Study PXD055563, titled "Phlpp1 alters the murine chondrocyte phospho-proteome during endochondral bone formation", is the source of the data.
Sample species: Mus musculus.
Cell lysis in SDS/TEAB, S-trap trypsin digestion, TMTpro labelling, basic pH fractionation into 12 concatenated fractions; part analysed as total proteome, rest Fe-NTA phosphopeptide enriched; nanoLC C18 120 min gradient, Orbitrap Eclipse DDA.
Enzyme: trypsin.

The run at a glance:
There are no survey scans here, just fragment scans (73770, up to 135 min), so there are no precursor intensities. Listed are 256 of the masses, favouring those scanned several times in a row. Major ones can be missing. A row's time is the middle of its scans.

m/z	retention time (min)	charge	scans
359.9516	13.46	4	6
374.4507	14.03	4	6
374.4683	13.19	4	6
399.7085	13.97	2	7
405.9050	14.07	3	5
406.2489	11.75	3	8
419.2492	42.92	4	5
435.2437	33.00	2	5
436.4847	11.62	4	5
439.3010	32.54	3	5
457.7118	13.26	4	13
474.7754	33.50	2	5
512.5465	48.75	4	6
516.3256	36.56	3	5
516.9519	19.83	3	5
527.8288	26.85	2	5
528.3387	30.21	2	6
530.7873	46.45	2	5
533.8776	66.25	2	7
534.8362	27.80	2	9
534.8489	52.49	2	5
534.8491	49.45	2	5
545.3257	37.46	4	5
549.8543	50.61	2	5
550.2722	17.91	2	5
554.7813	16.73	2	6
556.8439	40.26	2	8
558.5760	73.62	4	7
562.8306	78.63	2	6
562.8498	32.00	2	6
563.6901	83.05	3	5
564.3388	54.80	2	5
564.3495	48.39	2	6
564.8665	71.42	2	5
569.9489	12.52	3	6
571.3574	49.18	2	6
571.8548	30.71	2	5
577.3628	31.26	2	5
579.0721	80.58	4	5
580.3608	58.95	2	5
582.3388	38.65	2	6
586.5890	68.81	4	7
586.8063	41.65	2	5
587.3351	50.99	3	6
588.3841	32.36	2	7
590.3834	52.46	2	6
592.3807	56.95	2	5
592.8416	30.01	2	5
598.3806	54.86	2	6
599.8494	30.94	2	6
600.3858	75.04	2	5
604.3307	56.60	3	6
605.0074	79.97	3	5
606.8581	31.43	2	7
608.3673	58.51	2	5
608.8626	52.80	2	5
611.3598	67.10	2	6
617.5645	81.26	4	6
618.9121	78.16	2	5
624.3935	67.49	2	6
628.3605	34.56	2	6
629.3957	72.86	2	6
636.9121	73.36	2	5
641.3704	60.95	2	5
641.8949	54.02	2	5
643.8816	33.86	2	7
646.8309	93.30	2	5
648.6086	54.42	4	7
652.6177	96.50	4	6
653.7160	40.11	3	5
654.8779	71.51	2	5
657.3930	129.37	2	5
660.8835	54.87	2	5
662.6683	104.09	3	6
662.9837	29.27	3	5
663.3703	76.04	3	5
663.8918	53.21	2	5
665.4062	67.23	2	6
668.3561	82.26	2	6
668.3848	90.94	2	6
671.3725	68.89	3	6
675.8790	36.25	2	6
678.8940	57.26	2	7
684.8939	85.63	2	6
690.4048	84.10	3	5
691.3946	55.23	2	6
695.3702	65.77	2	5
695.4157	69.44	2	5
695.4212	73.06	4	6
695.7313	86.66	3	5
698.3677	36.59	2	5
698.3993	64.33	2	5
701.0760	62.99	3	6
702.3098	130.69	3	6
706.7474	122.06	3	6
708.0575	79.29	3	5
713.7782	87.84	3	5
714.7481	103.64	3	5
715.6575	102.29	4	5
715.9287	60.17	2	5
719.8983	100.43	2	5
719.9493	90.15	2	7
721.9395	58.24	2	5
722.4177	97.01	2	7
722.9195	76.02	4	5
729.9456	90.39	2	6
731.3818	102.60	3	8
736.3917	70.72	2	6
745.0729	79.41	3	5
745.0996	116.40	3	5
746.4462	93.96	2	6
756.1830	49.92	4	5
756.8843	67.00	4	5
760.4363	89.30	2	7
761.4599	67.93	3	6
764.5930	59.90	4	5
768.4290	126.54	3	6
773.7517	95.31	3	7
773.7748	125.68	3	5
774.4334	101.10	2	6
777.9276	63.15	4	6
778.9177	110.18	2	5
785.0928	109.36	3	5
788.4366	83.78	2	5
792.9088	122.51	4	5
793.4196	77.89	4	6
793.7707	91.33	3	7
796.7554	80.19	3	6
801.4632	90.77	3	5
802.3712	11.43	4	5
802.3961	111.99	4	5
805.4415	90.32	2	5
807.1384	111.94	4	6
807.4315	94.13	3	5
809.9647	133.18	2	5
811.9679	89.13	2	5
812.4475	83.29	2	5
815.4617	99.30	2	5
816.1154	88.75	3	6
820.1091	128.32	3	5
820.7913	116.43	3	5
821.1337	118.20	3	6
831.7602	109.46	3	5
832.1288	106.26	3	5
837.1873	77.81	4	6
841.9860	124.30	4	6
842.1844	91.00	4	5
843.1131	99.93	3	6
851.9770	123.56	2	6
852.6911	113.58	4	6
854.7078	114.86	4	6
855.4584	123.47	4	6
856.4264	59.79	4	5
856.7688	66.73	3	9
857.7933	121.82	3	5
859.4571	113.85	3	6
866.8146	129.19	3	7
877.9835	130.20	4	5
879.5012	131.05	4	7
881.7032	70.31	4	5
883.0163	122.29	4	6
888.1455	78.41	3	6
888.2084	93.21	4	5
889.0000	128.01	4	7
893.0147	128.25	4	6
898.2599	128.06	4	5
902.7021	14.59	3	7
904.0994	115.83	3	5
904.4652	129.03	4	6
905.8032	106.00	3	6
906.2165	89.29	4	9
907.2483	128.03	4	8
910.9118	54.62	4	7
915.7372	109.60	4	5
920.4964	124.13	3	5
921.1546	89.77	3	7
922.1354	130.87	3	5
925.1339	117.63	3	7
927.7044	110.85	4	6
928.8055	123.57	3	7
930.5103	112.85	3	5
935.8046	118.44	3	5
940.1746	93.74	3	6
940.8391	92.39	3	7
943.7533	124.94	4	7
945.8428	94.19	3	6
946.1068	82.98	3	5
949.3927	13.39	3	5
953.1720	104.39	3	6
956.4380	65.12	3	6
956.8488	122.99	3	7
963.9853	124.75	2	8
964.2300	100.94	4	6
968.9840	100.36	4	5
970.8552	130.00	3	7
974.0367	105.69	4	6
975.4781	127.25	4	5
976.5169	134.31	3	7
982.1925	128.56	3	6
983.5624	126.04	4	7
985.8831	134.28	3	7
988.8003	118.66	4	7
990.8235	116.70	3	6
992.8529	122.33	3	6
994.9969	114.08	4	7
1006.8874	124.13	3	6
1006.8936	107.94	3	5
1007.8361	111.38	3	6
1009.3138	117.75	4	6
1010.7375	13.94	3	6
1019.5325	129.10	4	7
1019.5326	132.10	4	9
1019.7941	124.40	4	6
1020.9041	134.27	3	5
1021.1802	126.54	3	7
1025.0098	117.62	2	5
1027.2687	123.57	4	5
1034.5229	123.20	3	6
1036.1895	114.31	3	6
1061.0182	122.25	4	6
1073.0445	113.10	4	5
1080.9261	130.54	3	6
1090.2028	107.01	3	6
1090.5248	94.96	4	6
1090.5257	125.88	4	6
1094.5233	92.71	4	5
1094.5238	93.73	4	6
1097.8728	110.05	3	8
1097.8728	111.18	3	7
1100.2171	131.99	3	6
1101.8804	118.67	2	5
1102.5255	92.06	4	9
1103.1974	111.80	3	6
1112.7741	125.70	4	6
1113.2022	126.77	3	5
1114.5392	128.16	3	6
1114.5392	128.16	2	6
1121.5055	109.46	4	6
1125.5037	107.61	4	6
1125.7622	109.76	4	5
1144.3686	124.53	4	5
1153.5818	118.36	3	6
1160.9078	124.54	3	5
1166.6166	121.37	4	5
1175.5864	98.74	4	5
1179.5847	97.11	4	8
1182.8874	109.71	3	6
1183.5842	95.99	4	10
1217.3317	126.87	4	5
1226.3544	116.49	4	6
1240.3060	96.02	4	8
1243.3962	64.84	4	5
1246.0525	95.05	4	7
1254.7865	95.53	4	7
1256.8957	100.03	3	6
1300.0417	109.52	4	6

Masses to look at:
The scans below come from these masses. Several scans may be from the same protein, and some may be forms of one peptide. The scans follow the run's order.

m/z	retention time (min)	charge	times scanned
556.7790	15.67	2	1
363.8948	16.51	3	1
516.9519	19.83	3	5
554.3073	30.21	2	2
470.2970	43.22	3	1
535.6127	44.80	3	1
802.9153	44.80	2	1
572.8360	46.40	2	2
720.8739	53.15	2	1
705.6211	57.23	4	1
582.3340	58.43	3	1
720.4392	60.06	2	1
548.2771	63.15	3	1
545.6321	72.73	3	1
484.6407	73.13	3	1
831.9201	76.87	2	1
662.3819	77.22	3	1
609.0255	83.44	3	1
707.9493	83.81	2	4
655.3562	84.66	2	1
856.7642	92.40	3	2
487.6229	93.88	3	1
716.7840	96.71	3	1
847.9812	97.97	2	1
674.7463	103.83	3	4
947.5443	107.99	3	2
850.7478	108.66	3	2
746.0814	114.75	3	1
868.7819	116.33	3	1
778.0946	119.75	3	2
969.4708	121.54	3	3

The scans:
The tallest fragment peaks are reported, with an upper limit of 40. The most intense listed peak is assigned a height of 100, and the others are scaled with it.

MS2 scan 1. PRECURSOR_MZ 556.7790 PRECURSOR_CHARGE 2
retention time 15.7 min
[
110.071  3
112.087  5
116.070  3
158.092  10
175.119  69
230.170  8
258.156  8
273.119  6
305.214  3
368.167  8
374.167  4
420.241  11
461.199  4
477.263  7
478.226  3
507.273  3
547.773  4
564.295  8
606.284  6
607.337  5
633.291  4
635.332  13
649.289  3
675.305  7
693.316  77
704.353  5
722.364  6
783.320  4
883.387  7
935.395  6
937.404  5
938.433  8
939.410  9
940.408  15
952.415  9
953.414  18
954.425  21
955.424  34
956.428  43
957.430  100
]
Best match: [TMTpro]-DSGASTDR (99%)
Peak labels:
y1 +R	175.119
y4 +STD	478.226
y6 +GA	606.284
y7 +S	693.316
b1 +[TMTpro]-D	420.241
b2 +S	507.273
b3 +G	564.295
b4 +A	635.332
b5 +S	722.364
b7 +TD	938.433
y1-NH3	158.092
y2-NH3	273.119
y3-NH3	374.167
y4-NH3	461.199
y7-H2O	675.305
b5-H2O	704.353
a4	607.337
precursor-H2O 2+	547.773
imm. R-NH3	112.087
intact tag	305.214

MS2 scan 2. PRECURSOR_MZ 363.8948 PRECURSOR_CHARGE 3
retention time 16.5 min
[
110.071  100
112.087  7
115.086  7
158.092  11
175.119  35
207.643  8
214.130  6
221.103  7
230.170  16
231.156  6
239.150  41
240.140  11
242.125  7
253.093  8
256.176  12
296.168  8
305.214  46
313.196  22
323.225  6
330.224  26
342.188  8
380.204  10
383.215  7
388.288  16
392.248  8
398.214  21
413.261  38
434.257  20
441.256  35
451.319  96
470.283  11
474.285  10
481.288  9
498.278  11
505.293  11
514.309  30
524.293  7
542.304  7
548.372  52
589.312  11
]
Best match: VRGQTPK[TMTpro] (98%)
Peak labels:
y1 +K[TMTpro]	451.319
y2 +P	548.372
b2 +VR	256.176
b3 +G	313.196
b4 +Q	441.256
b5 +T	542.304
b2-NH3	239.150
b3-NH3	296.168
b5-H2O	524.293
a4	413.261
a5	514.309
internal-RGQ	342.188
imm. R-NH3	112.087
intact tag	305.214

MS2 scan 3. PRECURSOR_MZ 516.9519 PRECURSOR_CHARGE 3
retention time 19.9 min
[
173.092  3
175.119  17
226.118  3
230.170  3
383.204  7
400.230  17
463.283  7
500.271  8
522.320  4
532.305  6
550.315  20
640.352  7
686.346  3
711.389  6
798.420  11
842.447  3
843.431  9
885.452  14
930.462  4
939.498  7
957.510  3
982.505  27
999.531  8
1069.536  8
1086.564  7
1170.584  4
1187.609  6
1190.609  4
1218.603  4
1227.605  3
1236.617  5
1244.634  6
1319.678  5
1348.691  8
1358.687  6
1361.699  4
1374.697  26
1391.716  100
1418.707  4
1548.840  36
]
Best match: [TMTpro]-GTSPSSATRPQR (90%)
Peak labels:
y1 +R	175.119
y3 +PQ	400.230
y9	999.531
y9 2+	500.271
y10 +S	1086.564
y11 +T	1187.609
b2 +[TMTpro]-GT	463.283
b3 +S	550.315
y3-NH3	383.204
y5-NH3	640.352
y6-NH3	711.389
y7-NH3	798.420
y8-NH3	885.452
y9-NH3	982.505
y10-NH3	1069.536
y11-NH3	1170.584
b3-H2O	532.305
a3	522.320
precursor	1548.840
internal-AT	173.092
internal-PQ	226.118

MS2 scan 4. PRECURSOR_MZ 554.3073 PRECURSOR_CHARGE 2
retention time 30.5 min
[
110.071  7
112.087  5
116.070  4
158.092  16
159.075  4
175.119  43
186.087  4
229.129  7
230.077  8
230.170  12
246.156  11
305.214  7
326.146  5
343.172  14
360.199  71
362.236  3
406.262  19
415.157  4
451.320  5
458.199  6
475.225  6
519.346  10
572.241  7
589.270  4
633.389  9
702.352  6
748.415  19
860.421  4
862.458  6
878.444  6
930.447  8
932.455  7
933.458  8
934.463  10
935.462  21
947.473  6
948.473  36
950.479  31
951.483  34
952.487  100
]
Best match: [TMTpro]-TLNDNAR (99%)
Peak labels:
y1 +R	175.119
y2 +A	246.156
y3 +N	360.199
y4 +D	475.225
y5 +N	589.270
y6 +L	702.352
b1 +[TMTpro]-T	406.262
b2 +L	519.346
b3 +N	633.389
b4 +D	748.415
b5 +N	862.458
y1-NH3	158.092
y2-NH3	229.129
y3-NH3	343.172
y4-NH3	458.199
y5-NH3	572.241
internal-NA	186.087
internal-ND	230.077
internal-NDNA	415.157
imm. R-NH3	112.087
intact tag	305.214

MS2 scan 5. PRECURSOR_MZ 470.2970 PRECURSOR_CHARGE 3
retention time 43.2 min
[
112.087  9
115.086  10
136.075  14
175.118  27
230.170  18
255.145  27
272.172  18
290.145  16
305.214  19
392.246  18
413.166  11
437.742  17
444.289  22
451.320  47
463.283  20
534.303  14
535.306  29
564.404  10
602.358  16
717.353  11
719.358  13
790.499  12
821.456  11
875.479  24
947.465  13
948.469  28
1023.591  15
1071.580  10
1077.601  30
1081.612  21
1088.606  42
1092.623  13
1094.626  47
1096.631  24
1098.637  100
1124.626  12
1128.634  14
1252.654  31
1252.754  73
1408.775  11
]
Best match: [TMTpro]-SARPELK[TMTpro] (90%)
Peak labels:
y1 +K[TMTpro]	451.320
y2 +L	564.404
y4 +PE	790.499
b1 +[TMTpro]-S	392.246
b2 +A	463.283
b3-NH3	602.358
imm. R-NH3	112.087
intact tag	305.214

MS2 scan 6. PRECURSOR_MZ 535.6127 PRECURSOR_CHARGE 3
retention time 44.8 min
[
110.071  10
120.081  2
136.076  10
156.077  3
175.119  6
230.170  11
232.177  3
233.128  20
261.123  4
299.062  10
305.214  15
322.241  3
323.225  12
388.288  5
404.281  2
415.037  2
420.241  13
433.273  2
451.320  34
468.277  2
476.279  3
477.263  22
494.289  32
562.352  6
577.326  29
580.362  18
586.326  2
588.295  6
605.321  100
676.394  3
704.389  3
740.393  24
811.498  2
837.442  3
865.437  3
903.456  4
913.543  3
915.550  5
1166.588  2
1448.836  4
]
Best match: [TMTpro]-DGQPYC[Carbamidomethyl]EK[TMTpro] (99%)
Peak labels:
y1 +K[TMTpro]	451.320
y2 +E	580.362
y3 +C[Carbamidomethyl]	740.393
y4 +Y	903.456
b1 +[TMTpro]-D	420.241
b2 +G	477.263
b3 +Q	605.321
b5 +PY	865.437
y2-H2O	562.352
b3-NH3	588.295
a3	577.326
a5	837.442
internal-PY-CO	233.128
internal-PY	261.123
imm. Y	136.076
intact tag	305.214

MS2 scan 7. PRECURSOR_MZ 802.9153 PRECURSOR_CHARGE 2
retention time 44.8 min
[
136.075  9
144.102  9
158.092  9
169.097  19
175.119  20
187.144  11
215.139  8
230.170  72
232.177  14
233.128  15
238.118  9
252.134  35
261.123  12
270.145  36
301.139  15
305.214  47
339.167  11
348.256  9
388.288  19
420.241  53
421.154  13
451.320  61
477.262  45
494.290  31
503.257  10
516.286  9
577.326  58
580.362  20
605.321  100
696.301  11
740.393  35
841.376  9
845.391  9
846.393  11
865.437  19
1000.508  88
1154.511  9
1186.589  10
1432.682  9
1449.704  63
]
Same neutral mass as scan 6, at another charge and at about the same time. Shared peaks include scan 6's b1, b2, b3, b5, y1, y2 and y3.
Best match: [TMTpro]-DGQPYC[Carbamidomethyl]EK[TMTpro] (99%)
Peak labels:
y1 +K[TMTpro]	451.320
y2 +E	580.362
y3 +C[Carbamidomethyl]	740.393
y5 +PY	1000.508
b1 +[TMTpro]-D	420.241
b2 +G	477.262
b3 +Q	605.321
b5 +PY	865.437
b7 +C[Carbamidomethyl]E	1154.511
a3	577.326
internal-PY-CO	233.128
internal-PY	261.123
internal-PYC[Carbamidomethyl]	421.154
imm. Y	136.075
intact tag	305.214

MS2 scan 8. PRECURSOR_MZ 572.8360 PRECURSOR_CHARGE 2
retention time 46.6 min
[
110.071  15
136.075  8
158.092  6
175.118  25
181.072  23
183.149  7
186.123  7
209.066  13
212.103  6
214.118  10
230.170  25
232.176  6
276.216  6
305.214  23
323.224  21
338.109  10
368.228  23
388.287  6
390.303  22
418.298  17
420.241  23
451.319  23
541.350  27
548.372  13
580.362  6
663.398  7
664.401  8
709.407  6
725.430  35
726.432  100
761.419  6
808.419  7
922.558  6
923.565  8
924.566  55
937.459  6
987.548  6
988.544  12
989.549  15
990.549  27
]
Best match: [TMTpro]-DPATAPLR (85%)
Peak labels:
y1 +R	175.118
y7	725.430
b1 +[TMTpro]-D	420.241
y1-NH3	158.092
y3-NH3	368.228
intact tag	305.214

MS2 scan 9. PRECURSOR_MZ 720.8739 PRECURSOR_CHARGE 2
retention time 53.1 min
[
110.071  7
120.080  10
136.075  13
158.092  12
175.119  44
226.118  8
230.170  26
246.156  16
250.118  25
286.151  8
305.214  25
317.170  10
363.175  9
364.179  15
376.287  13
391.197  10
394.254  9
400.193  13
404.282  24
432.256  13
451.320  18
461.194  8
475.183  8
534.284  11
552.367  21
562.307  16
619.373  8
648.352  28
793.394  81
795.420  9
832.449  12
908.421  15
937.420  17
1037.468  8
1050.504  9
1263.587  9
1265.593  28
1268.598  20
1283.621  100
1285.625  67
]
Best match: [TMTpro]-VEDFTQNQR (99%)
Peak labels:
y1 +R	175.119
y6	793.394
y7 +D	908.421
y8 +E	1037.468
b1 +[TMTpro]-V	404.282
b3 +ED	648.352
b4 +F	795.420
y1-NH3	158.092
y2-NH3	286.151
y3-NH3	400.193
a1	376.287
imm. F	120.080
intact tag	305.214

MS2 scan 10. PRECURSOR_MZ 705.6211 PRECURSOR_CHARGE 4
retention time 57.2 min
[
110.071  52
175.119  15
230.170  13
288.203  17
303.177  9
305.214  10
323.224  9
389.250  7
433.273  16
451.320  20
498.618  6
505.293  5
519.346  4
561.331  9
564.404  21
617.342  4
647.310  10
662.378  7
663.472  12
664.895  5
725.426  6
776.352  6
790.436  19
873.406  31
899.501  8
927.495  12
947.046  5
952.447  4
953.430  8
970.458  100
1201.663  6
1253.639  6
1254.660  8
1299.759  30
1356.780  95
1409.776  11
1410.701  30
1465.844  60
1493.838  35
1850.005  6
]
Best match: [TMTpro]-TILRPEVGEGHIQDPPESQEQR (90%)
Peak labels:
y1 +R	175.119
y2 +Q	303.177
y5 +SQE	647.310
y6 +E	776.352
y7 +P	873.406
y8 +P	970.458
b2 +[TMTpro]-TI	519.346
b9	1299.759
b10 +G	1356.780
b11 +H	1493.838
b11 3+	498.618
b14 +IQD	1850.005
b14 3+	617.342
y8-H2O	952.447
y8-NH3	953.430
a11	1465.844
imm. H	110.071
intact tag	305.214

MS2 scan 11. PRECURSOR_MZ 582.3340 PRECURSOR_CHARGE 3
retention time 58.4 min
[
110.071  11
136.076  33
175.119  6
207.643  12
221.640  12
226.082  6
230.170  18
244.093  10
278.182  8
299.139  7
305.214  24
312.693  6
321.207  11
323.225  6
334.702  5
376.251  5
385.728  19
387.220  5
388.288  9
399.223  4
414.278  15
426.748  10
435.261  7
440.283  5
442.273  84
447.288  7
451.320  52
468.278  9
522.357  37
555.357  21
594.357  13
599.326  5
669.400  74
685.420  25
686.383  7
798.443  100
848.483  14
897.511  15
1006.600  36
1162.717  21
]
Best match: [TMTpro]-HINEVYYAK[TMTpro] (99%)
Peak labels:
y1 +K[TMTpro]	451.320
y2 +A	522.357
y3 +Y	685.420
y4 +Y	848.483
b1 +[TMTpro]-H	442.273
b1 2+	221.640
b2 +I	555.357
b2 2+	278.182
b3 +N	669.400
b4 +E	798.443
b5 +V	897.511
y3-NH3 2+	334.702
a1	414.278
internal-NE-H2O	226.082
internal-NE	244.093
imm. H	110.071
imm. Y	136.076
intact tag	305.214

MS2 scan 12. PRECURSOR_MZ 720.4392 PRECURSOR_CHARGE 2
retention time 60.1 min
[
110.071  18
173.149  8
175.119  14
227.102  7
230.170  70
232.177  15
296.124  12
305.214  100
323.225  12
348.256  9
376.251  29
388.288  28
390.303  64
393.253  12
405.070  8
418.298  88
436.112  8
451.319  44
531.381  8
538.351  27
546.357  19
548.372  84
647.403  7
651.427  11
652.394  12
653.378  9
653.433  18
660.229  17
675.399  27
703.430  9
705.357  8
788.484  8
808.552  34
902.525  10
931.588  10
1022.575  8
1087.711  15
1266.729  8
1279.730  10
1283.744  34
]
Best match: [TMTpro]-IQEINSK[TMTpro] (99%)
Peak labels:
y1 +K[TMTpro]	451.319
y2 +S	538.351
y3 +N	652.394
y6 +QEI	1022.575
b1 +[TMTpro]-I	418.298
b2 +Q	546.357
b3 +E	675.399
b4 +I	788.484
b5 +N	902.525
a1	390.303
a3	647.403
intact tag	305.214

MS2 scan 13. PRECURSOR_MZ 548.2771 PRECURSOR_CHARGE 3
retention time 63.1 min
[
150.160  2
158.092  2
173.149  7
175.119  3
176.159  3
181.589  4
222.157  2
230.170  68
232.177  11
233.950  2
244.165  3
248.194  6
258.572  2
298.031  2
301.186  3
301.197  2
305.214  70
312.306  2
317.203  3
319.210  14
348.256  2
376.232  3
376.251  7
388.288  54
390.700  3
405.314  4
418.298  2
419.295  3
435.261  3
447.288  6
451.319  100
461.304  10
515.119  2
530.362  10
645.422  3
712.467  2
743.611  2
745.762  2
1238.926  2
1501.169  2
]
Best match: no peptide assigned

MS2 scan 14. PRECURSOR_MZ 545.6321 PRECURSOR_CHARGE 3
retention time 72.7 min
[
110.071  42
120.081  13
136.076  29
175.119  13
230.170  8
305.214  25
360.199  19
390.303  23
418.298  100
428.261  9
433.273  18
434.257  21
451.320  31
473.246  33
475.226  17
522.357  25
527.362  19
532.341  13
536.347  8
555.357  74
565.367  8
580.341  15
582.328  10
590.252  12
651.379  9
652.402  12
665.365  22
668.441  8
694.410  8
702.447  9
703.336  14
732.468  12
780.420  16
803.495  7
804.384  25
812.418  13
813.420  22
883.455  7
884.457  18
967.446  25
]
Compared with scan 4, this peptide measures about 527.27 Da heavier. Shared peaks include scan 4's y1, y3 and y4.
Best match: [TMTpro]-IHLYTLN[Deamidated]DNAR (99%)
Peak labels:
y1 +R	175.119
y3 +NA	360.199
y4 +D	475.226
y5 +N[Deamidated]	590.252
y6 +L	703.336
y7 +T	804.384
y8 +Y	967.446
b1 +[TMTpro]-I	418.298
b2 +H	555.357
b3 +L	668.441
a1	390.303
a2	527.362
imm. H	110.071
imm. Y	136.076
intact tag	305.214

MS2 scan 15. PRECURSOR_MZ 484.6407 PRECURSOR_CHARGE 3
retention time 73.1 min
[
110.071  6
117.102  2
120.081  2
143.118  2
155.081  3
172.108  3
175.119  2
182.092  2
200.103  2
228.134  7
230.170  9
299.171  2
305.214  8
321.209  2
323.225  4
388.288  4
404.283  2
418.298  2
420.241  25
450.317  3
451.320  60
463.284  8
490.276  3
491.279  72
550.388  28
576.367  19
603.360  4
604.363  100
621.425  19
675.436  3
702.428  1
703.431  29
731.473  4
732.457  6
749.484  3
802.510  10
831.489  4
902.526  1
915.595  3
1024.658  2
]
Best match: [TMTpro]-DAIVQAVK[TMTpro] (99%)
Peak labels:
y1 +K[TMTpro]	451.320
y2 +V	550.388
y3 +A	621.425
y4 +Q	749.484
b1 +[TMTpro]-D	420.241
b2 +A	491.279
b3 +I	604.363
b4 +V	703.431
b5 +Q	831.489
b6 +A	902.526
y4-H2O	731.473
y4-NH3	732.457
a2	463.284
a3	576.367
a4	675.436
internal-QA-CO	172.108
internal-QA	200.103
internal-VQ	228.134
internal-VQA	299.171
intact tag	305.214

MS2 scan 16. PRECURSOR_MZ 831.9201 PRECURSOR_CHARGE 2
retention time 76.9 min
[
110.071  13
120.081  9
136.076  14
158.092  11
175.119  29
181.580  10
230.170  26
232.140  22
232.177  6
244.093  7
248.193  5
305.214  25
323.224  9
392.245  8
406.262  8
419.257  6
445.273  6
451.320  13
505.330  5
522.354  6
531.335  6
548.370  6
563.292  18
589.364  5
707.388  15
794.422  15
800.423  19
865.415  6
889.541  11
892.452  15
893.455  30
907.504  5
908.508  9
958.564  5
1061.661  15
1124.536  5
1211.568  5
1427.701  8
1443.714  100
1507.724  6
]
Best match: [TMTpro]-SSLDSIEM[Oxidation]AYAR (90%)
Peak labels:
y1 +R	175.119
b1 +[TMTpro]-S	392.245
b4 +SLD	707.388
b5 +S	794.422
b6 +I	907.504
y1-NH3	158.092
y5-CH4SO	563.292
y8-CH4SO	892.452
imm. Y	136.076
intact tag	305.214

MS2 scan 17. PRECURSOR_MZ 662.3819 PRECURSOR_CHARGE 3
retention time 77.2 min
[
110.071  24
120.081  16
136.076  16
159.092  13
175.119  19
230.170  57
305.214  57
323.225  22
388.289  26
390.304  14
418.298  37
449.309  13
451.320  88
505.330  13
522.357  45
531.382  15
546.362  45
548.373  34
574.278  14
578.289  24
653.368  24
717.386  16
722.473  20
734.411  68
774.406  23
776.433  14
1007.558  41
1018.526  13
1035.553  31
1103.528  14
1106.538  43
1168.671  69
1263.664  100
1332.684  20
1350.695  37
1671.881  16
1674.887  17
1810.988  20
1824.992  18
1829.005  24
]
Best match: [TMTpro]-TRGDGPFIDSLAK[TMTpro] (99%)
Peak labels:
y1 +K[TMTpro]	451.320
y2 +A	522.357
y4 +SL	722.473
b4	734.411
b7 +GPF	1035.553
b9 +ID	1263.664
b10 +S	1350.695
y2-NH3	505.330
b4-NH3	717.386
b5-NH3	774.406
b7-NH3	1018.526
b10-H2O	1332.684
a7	1007.558
imm. F	120.081
intact tag	305.214

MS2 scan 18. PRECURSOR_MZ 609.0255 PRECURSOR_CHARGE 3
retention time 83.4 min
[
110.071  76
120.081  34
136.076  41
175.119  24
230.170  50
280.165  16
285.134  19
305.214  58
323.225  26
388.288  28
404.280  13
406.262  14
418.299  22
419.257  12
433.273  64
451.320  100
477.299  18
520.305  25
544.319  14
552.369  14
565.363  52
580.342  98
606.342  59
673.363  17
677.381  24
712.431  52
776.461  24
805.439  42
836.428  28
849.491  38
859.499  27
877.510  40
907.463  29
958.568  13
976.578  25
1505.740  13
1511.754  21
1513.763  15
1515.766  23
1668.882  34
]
Best match: [TMTpro]-QFPVTVHFNK[TMTpro] (99%)
Peak labels:
y1 +K[TMTpro]	451.320
y2 +N	565.363
y3 +F	712.431
y4 +H	849.491
b1 +[TMTpro]-Q	433.273
b2 +F	580.342
b4 +PV	776.461
b5 +T	877.510
b6 +V	976.578
b5-H2O	859.499
b6-H2O	958.568
internal-HF	285.134
imm. H	110.071
imm. F	120.081
intact tag	305.214
Looks chimeric with: [TMTpro]-TAEAQLAYELQGAR, 3+, precursor 609.00. Ions: y1 175.119, b2 477.299, y5 544.319, b3 606.342, y6 673.363, b4 677.381, b5 805.439, y7 836.428, y8 907.463

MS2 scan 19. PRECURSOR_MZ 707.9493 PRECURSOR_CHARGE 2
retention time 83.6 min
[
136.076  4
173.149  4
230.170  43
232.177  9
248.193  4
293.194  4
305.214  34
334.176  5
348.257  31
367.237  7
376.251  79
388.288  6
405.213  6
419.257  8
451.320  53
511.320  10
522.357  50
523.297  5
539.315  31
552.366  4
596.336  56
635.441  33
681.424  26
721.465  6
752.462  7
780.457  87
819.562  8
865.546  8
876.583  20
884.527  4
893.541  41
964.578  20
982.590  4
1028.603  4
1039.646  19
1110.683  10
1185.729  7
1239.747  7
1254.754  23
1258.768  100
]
Best match: [TMTpro]-AYGLALAK[TMTpro] (99%)
Peak labels:
y1 +K[TMTpro]	451.320
y2 +A	522.357
y3 +L	635.441
y5 +LA	819.562
y6 +G	876.583
y7 +Y	1039.646
b1 +[TMTpro]-A	376.251
b2 +Y	539.315
b3 +G	596.336
b5 +LA	780.457
b6 +L	893.541
b7 +A	964.578
a1	348.257
a2	511.320
a5	752.462
a6	865.546
internal-YGL	334.176
internal-YGLA	405.213
imm. Y	136.076
intact tag	305.214

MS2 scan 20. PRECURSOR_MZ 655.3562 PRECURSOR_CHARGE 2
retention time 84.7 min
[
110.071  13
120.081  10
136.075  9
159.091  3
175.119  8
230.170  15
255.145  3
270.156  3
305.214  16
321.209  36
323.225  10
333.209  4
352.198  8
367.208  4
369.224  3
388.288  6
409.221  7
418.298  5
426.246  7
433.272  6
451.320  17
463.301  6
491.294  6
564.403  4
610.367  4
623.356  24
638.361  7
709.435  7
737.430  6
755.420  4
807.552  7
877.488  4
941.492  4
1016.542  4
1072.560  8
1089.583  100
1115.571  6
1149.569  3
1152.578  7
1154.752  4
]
Best match: [TMTpro]-WFVM[Oxidation]GPPR (99%)
Peak labels:
y1 +R	175.119
y3 +PP	369.224
y4 +G	426.246
b1 +[TMTpro]-W	491.294
b2 +F	638.361
b3 +V	737.430
b5 +M[Oxidation]G	941.492
y2-NH3	255.145
y3-NH3	352.198
y4-NH3	409.221
y7-CH4SO	755.420
b5-CH4SO	877.488
a1	463.301
a2	610.367
a3	709.435
precursor-CH4SO 2+	623.356
imm. F	120.081
imm. W	159.091
intact tag	305.214

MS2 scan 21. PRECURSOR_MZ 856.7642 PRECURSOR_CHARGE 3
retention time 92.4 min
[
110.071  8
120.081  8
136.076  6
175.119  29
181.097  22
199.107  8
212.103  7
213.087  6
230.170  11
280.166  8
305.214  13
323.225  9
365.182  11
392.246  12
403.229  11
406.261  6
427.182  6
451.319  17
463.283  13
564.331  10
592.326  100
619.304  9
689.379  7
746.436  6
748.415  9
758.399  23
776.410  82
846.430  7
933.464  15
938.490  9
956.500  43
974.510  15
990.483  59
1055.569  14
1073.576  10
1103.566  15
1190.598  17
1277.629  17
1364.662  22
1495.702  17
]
Best match: [TMTpro]-SAEPSPTVMSSSLGSNLSELDR (99%)
Peak labels:
y1 +R	175.119
y3 +LD	403.229
y5 +SE	619.304
y7 +NL	846.430
y8 +S	933.464
y9 +G	990.483
y10 +L	1103.566
y11 +S	1190.598
y12 +S	1277.629
y13 +S	1364.662
y14 +M	1495.702
b1 +[TMTpro]-S	392.246
b2 +A	463.283
b3 +E	592.326
b4 +P	689.379
b5 +S	776.410
b7 +PT	974.510
b8 +V	1073.576
b5-H2O	758.399
b7-H2O	956.500
b8-H2O	1055.569
a3	564.331
a5	748.415
internal-PT-H2O	181.097
internal-PT	199.107
intact tag	305.214

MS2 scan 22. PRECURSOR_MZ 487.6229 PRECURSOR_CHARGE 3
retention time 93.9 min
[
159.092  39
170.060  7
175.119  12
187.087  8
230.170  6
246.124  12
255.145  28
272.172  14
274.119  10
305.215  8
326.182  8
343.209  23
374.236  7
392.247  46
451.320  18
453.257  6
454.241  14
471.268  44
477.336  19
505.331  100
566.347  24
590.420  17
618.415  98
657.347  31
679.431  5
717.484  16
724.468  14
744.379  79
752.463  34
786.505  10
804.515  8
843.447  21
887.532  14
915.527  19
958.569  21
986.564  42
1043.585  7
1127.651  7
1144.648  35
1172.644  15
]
Best match: [TMTpro]-SLLVSWQAPR (99%)
Peak labels:
y1 +R	175.119
y2 +P	272.172
y3 +A	343.209
y4 +Q	471.268
y5 +W	657.347
y6 +S	744.379
y7 +V	843.447
b1 +[TMTpro]-S	392.247
b2 +L	505.331
b3 +L	618.415
b4 +V	717.484
b5 +S	804.515
y2-NH3	255.145
y3-NH3	326.182
y4-H2O	453.257
y4-NH3	454.241
b5-H2O	786.505
a2	477.336
a3	590.420
internal-SW-CO	246.124
internal-SW	274.119
imm. W	159.092
intact tag	305.215

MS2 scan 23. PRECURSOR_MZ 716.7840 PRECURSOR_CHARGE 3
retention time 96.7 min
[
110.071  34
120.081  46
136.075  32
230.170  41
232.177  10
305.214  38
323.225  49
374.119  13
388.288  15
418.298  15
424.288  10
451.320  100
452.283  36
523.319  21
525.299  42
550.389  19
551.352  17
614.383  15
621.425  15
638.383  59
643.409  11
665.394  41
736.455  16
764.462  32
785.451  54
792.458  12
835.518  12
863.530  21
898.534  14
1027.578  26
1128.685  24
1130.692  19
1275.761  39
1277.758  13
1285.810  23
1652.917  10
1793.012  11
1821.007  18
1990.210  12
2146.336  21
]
Best match: [TMTpro]-FVNVVPTFGK[TMTpro]K[TMTpro] (99%)
Peak labels:
y1 +K[TMTpro]	451.320
y6	1285.810
y6 2+	643.409
b1 +[TMTpro]-F	452.283
b2 +V	551.352
b3 +N	665.394
b4 +V	764.462
b5 +V	863.530
a1	424.288
imm. F	120.081
intact tag	305.214

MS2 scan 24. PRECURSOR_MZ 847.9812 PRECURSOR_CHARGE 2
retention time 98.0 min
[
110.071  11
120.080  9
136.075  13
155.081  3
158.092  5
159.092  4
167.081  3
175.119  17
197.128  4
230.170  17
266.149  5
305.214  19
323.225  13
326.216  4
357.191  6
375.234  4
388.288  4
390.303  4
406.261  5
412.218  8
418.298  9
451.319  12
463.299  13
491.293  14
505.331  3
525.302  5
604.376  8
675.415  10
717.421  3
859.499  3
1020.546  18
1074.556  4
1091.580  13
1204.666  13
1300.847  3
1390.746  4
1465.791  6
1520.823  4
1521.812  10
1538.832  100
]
Best match: [TMTpro]-WIAPSVQLTGYR (90%)
Peak labels:
y1 +R	175.119
y9	1020.546
y10 +A	1091.580
y11 +I	1204.666
b1 +[TMTpro]-W	491.293
b2 +I	604.376
b3 +A	675.415
b5 +PS	859.499
y1-NH3	158.092
y10-NH3	1074.556
a1	463.299
internal-PSVQ	412.218
internal-PSVQL	525.302
imm. Y	136.075
imm. W	159.092
intact tag	305.214

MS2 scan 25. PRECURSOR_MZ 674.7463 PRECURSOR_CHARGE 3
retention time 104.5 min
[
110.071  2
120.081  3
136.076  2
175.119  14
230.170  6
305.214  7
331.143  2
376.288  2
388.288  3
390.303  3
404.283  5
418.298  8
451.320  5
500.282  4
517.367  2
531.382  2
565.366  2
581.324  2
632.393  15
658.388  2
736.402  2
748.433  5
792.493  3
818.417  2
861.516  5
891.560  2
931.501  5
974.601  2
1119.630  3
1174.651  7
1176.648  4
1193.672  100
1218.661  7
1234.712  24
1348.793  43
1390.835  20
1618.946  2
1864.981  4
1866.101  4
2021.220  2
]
Best match: [TMTpro]-VLDPFTIK[TMTpro]PLDR (90%)
Peak labels:
y1 +R	175.119
y4 +PLD	500.282
y9	1390.835
y11 +LD	1618.946
b1 +[TMTpro]-V	404.283
b2 +L	517.367
b3 +D	632.393
a1	376.288
internal-PFTIK[TMTpro]	891.560
imm. F	120.081
intact tag	305.214

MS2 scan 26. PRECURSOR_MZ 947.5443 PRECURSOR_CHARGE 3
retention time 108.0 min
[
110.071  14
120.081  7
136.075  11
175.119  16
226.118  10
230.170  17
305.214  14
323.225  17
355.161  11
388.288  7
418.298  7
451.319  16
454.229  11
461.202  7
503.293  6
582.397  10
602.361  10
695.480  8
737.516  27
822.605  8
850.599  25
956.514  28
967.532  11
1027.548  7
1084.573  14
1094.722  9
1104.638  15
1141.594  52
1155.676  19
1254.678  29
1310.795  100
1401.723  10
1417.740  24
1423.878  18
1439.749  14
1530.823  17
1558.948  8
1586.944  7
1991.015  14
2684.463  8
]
Best match: [TMTpro]-K[TMTpro]IPFTDIYIGGAPQEVLQSR (99%)
Peak labels:
y1 +R	175.119
y4 +LQS	503.293
y5 +V	602.361
y8 +PQE	956.514
y9 +A	1027.548
y10 +G	1084.573
y11 +G	1141.594
y12 +I	1254.678
y13 +Y	1417.740
y14 +I	1530.823
y18	1991.015
b1 +[TMTpro]-K[TMTpro]	737.516
b2 +I	850.599
b4 +PF	1094.722
b6 +TD	1310.795
b7 +I	1423.878
b8 +Y	1586.944
a2	822.605
a8	1558.948
internal-PQ	226.118
internal-PQE	355.161
internal-PQEV	454.229
internal-PFTD	461.202
imm. F	120.081
imm. Y	136.075
intact tag	305.214

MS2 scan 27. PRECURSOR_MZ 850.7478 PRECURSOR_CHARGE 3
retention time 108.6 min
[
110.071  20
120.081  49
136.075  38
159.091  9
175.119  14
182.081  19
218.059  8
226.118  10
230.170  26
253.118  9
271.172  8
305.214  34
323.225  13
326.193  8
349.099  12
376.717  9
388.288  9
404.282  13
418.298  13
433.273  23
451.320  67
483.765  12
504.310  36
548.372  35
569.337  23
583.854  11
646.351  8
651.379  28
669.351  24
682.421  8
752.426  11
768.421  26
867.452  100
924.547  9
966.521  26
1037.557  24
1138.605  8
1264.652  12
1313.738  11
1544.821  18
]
Best match: [TMTpro]-QAFTDVATGSLGQGLGAAC[Carbamidomethyl]GMAY (90%)
Peak labels:
y1 +Y	182.081
y2 +A	253.118
b1 +[TMTpro]-Q	433.273
b2 +A	504.310
b3 +F	651.379
b4 +T	752.426
b5 +D	867.452
b6 +V	966.521
b7 +A	1037.557
b8 +T	1138.605
b10-H2O	1264.652
internal-C[Carbamidomethyl]G	218.059
internal-C[Carbamidomethyl]GM	349.099
imm. F	120.081
imm. Y	136.075
intact tag	305.214

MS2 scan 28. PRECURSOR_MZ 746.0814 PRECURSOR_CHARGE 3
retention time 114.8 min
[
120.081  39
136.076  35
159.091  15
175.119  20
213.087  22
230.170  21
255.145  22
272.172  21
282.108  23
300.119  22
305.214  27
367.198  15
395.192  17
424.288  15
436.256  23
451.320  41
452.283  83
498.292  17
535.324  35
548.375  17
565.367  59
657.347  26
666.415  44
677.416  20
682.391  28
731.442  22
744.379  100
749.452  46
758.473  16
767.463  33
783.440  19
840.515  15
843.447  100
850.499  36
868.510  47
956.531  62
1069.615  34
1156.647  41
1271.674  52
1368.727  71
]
Relative to scan 22, this peptide measures about 775.38 Da heavier. The peaks in common include scan 22's y1, y2, y5, y6 and y7.
Best match: [TMTpro]-FLTTTPN[Deamidated]SLLVSWQAPR (99%)
Peak labels:
y1 +R	175.119
y2 +P	272.172
y5 +WQA	657.347
y6 +S	744.379
y7 +V	843.447
y8 +L	956.531
y9 +L	1069.615
y10 +S	1156.647
y11 +N[Deamidated]	1271.674
y12 +P	1368.727
b1 +[TMTpro]-F	452.283
b2 +L	565.367
b3 +T	666.415
b4 +T	767.463
b5 +T	868.510
y2-NH3	255.145
b4-H2O	749.452
b5-H2O	850.499
a1	424.288
a5	840.515
internal-PN[Deamidated]	213.087
internal-PN[Deamidated]S-H2O	282.108
internal-PN[Deamidated]S	300.119
imm. F	120.081
imm. W	159.091
intact tag	305.214

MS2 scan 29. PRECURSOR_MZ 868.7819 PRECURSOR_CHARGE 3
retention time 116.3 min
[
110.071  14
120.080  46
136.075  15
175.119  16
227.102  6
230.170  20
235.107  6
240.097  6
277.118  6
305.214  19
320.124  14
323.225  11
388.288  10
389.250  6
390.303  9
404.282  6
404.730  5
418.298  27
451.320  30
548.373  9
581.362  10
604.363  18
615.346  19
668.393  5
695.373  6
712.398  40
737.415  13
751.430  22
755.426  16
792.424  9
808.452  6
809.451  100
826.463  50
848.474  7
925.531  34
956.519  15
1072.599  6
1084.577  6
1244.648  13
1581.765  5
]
Best match: [TMTpro]-LYSSAVFGDFEQFPPPEITR (99%)
Peak labels:
y1 +R	175.119
y3 +IT	389.250
y5 +PE	615.346
y6 +P	712.398
y7 +P	809.451
y8 +F	956.519
y9 +Q	1084.577
b1 +[TMTpro]-L	418.298
b2 +Y	581.362
b3 +S	668.393
b4 +S	755.426
b5 +A	826.463
b6 +V	925.531
b7 +F	1072.599
b9 +GD	1244.648
y6-NH3	695.373
y7-NH3	792.424
b4-H2O	737.415
b5-H2O	808.452
a1	390.303
internal-PE	227.102
internal-FE	277.118
internal-FGD	320.124
imm. F	120.080
imm. Y	136.075
intact tag	305.214

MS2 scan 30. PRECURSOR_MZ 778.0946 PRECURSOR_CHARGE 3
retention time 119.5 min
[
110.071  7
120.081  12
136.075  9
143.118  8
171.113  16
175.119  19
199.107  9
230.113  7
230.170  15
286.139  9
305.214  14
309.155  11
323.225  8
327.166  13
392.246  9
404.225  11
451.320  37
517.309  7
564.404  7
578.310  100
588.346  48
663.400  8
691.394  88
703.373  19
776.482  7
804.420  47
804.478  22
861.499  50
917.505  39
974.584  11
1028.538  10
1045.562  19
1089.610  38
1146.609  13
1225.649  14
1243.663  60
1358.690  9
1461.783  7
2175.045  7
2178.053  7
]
Best match: [TMTpro]-SADLLGLDPTQLTDALTQR (99%)
Peak labels:
y1 +R	175.119
y3 +TQ	404.225
y4 +L	517.309
y5 +A	588.346
y6 +D	703.373
y7 +T	804.420
y8 +L	917.505
y9 +Q	1045.562
y10 +T	1146.609
y11 +P	1243.663
y12 +D	1358.690
b1 +[TMTpro]-S	392.246
b3 +AD	578.310
b4 +L	691.394
b5 +L	804.478
b6 +G	861.499
b7 +L	974.584
b8 +D	1089.610
y9-NH3	1028.538
y11-H2O	1225.649
a4	663.400
a5	776.482
internal-LG-CO	143.118
internal-LG	171.113
internal-PT	199.107
internal-TQ	230.113
internal-GLD	286.139
internal-PTQ-H2O	309.155
internal-PTQ	327.166
intact tag	305.214

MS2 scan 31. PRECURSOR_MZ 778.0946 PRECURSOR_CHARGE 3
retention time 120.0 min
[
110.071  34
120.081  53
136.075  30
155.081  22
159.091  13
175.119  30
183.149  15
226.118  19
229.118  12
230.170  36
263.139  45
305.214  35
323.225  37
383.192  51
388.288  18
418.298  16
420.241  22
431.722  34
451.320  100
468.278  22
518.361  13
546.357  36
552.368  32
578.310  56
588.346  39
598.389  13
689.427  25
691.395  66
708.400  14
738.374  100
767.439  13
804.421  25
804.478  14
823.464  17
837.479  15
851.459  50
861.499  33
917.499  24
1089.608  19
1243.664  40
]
Same precursor as scan 30 and at about the same time. Shared peaks include scan 30's b5, b6, b8, y1, y5, y7, y8 and y11.
Best match: [TMTpro]-SADLLGLDPTQLTDALTQR (99%)
Peak labels:
y1 +R	175.119
y5	588.346
y7 +TD	804.421
y8 +L	917.499
y11 +PTQ	1243.664
b3 +[TMTpro]-SAD	578.310
b4 +L	691.395
b5 +L	804.478
b6 +G	861.499
b8 +LD	1089.608
internal-GLDP	383.192
intact tag	305.214

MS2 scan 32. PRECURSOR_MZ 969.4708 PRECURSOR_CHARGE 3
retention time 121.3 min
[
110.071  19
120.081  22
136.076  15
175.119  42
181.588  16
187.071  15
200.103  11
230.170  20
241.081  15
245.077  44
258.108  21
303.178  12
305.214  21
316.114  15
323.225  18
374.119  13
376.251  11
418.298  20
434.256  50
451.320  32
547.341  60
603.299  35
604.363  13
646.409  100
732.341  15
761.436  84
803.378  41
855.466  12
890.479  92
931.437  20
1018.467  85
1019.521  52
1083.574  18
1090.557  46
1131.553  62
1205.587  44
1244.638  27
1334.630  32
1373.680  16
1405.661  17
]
Best match: [TMTpro]-ELVDEEADEAQELLSQAENWQR (99%)
Peak labels:
y1 +R	175.119
y2 +Q	303.178
y4 +NW	603.299
y5 +E	732.341
y6 +A	803.378
y7 +Q	931.437
y8 +S	1018.467
y9 +L	1131.553
y10 +L	1244.638
y11 +E	1373.680
b1 +[TMTpro]-E	434.256
b2 +L	547.341
b3 +V	646.409
b4 +D	761.436
b5 +E	890.479
b6 +E	1019.521
b7 +A	1090.557
b8 +D	1205.587
b9 +E	1334.630
b10 +A	1405.661
internal-AD	187.071
internal-AQ	200.103
internal-DE	245.077
internal-QE	258.108
internal-EAD	316.114
internal-DEE	374.119
intact tag	305.214

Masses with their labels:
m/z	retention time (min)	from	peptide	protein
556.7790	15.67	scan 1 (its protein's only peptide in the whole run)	[TMTpro]-DSGASTDR	Ints15 (rests on one peptide)
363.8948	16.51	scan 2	VRGQTPK[TMTpro]	Fau
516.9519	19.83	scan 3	[TMTpro]-GTSPSSATRPQR	Nup93
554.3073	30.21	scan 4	[TMTpro]-TLNDNAR	Fn1
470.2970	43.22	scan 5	[TMTpro]-SARPELK[TMTpro]	Jmjd6
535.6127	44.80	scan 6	[TMTpro]-DGQPYC[Carbamidomethyl]EK[TMTpro]	Pxn
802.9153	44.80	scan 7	[TMTpro]-DGQPYC[Carbamidomethyl]EK[TMTpro]	Pxn
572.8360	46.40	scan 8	[TMTpro]-DPATAPLR	Dyrk1a
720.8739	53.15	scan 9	[TMTpro]-VEDFTQNQR	Dhx37
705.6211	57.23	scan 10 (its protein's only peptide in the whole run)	[TMTpro]-TILRPEVGEGHIQDPPESQEQR	Gemin7 (rests on one peptide)
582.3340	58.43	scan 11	[TMTpro]-HINEVYYAK[TMTpro]	Dyrk1a (or a close relative)
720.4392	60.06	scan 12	[TMTpro]-IQEINSK[TMTpro]	Lama4
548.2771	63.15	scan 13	no label	-
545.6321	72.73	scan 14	[TMTpro]-IHLYTLN[Deamidated]DNAR	Fn1
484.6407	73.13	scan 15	[TMTpro]-DAIVQAVK[TMTpro]	Tkt
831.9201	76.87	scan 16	[TMTpro]-SSLDSIEM[Oxidation]AYAR	Nup93
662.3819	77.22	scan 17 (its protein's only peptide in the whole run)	[TMTpro]-TRGDGPFIDSLAK[TMTpro]	Arpin (rests on one peptide)
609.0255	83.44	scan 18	[TMTpro]-QFPVTVHFNK[TMTpro]	Dhx37
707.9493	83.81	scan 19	[TMTpro]-AYGLALAK[TMTpro]	Tkt (or a close relative)
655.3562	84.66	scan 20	[TMTpro]-WFVM[Oxidation]GPPR	Jmjd6
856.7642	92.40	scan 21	[TMTpro]-SAEPSPTVMSSSLGSNLSELDR	Pxn
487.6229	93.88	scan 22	[TMTpro]-SLLVSWQAPR	Fn1
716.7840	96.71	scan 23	[TMTpro]-FVNVVPTFGK[TMTpro]K[TMTpro]	Fau
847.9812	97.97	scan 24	[TMTpro]-WIAPSVQLTGYR	Fn1
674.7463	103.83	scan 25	[TMTpro]-VLDPFTIK[TMTpro]PLDR	Tkt
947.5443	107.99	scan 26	[TMTpro]-K[TMTpro]IPFTDIYIGGAPQEVLQSR	Lama4
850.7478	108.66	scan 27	[TMTpro]-QAFTDVATGSLGQGLGAAC[Carbamidomethyl]GMAY	Tkt
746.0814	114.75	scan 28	[TMTpro]-FLTTTPN[Deamidated]SLLVSWQAPR	Fn1
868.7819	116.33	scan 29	[TMTpro]-LYSSAVFGDFEQFPPPEITR	Dhx37
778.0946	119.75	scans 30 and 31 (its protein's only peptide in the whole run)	[TMTpro]-SADLLGLDPTQLTDALTQR	Myo10 (rests on one peptide)
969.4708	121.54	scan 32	[TMTpro]-ELVDEEADEAQELLSQAENWQR	Lama4

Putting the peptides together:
- Scans 2 and 23: 2 peptides of Ubiquitin-like FUBI-ribosomal protein eS30 fusion protein (Fau, P62862). These scans cover residues 86-92 and 116-126 of its 133 residues.
- Scans 3 and 16: 2 peptides of Nuclear pore complex protein Nup93 (Nup93, Q8BJ71). These scans cover residues 176-187 and 765-776 of its 819 residues.
- Scans 4, 14, 22, 24 and 28: 5 peptides of Fibronectin (Fn1, P11276). These scans cover residues 1832-1843, 1971-1981 and 2001-2017 of its 2477 residues.
- Scans 5 and 20: 2 peptides of Bifunctional arginine demethylase and lysyl-hydroxylase JMJD6 (Jmjd6, Q9ERI5). These scans cover residues 15-21 and 174-181 of its 403 residues.
- Scans 6, 7 and 21: 2 peptides of Paxillin (Pxn, Q8VI36). These scans cover residues 126-147 and 400-407 of its 591 residues.
- Scans 8 and 11: 2 peptides of Dual specificity tyrosine-phosphorylation-regulated kinase 1A (Dyrk1a, Q61214). These scans cover residues 87-94 and 106-114 of its 763 residues. 1 of the peptides could also come from a close relative.
- Scans 9, 18 and 29: 3 peptides of DEAH (Asp-Glu-Ala-His) box polypeptide 37 (Dhx37, Q6NZL1). These scans cover residues 409-417, 432-441 and 676-695 of its 1150 residues.
- Scans 12, 26 and 32: 3 peptides of Laminin subunit alpha-4 (Lama4, P97927). These scans cover residues 388-394, 434-455 and 1162-1181 of its 1816 residues.
- Scans 15, 19, 25 and 27: 4 peptides of Transketolase (Tkt, P40142). These scans cover residues 115-137, 320-327, 531-542 and 610-617 of its 623 residues. 1 of the peptides could also come from a close relative.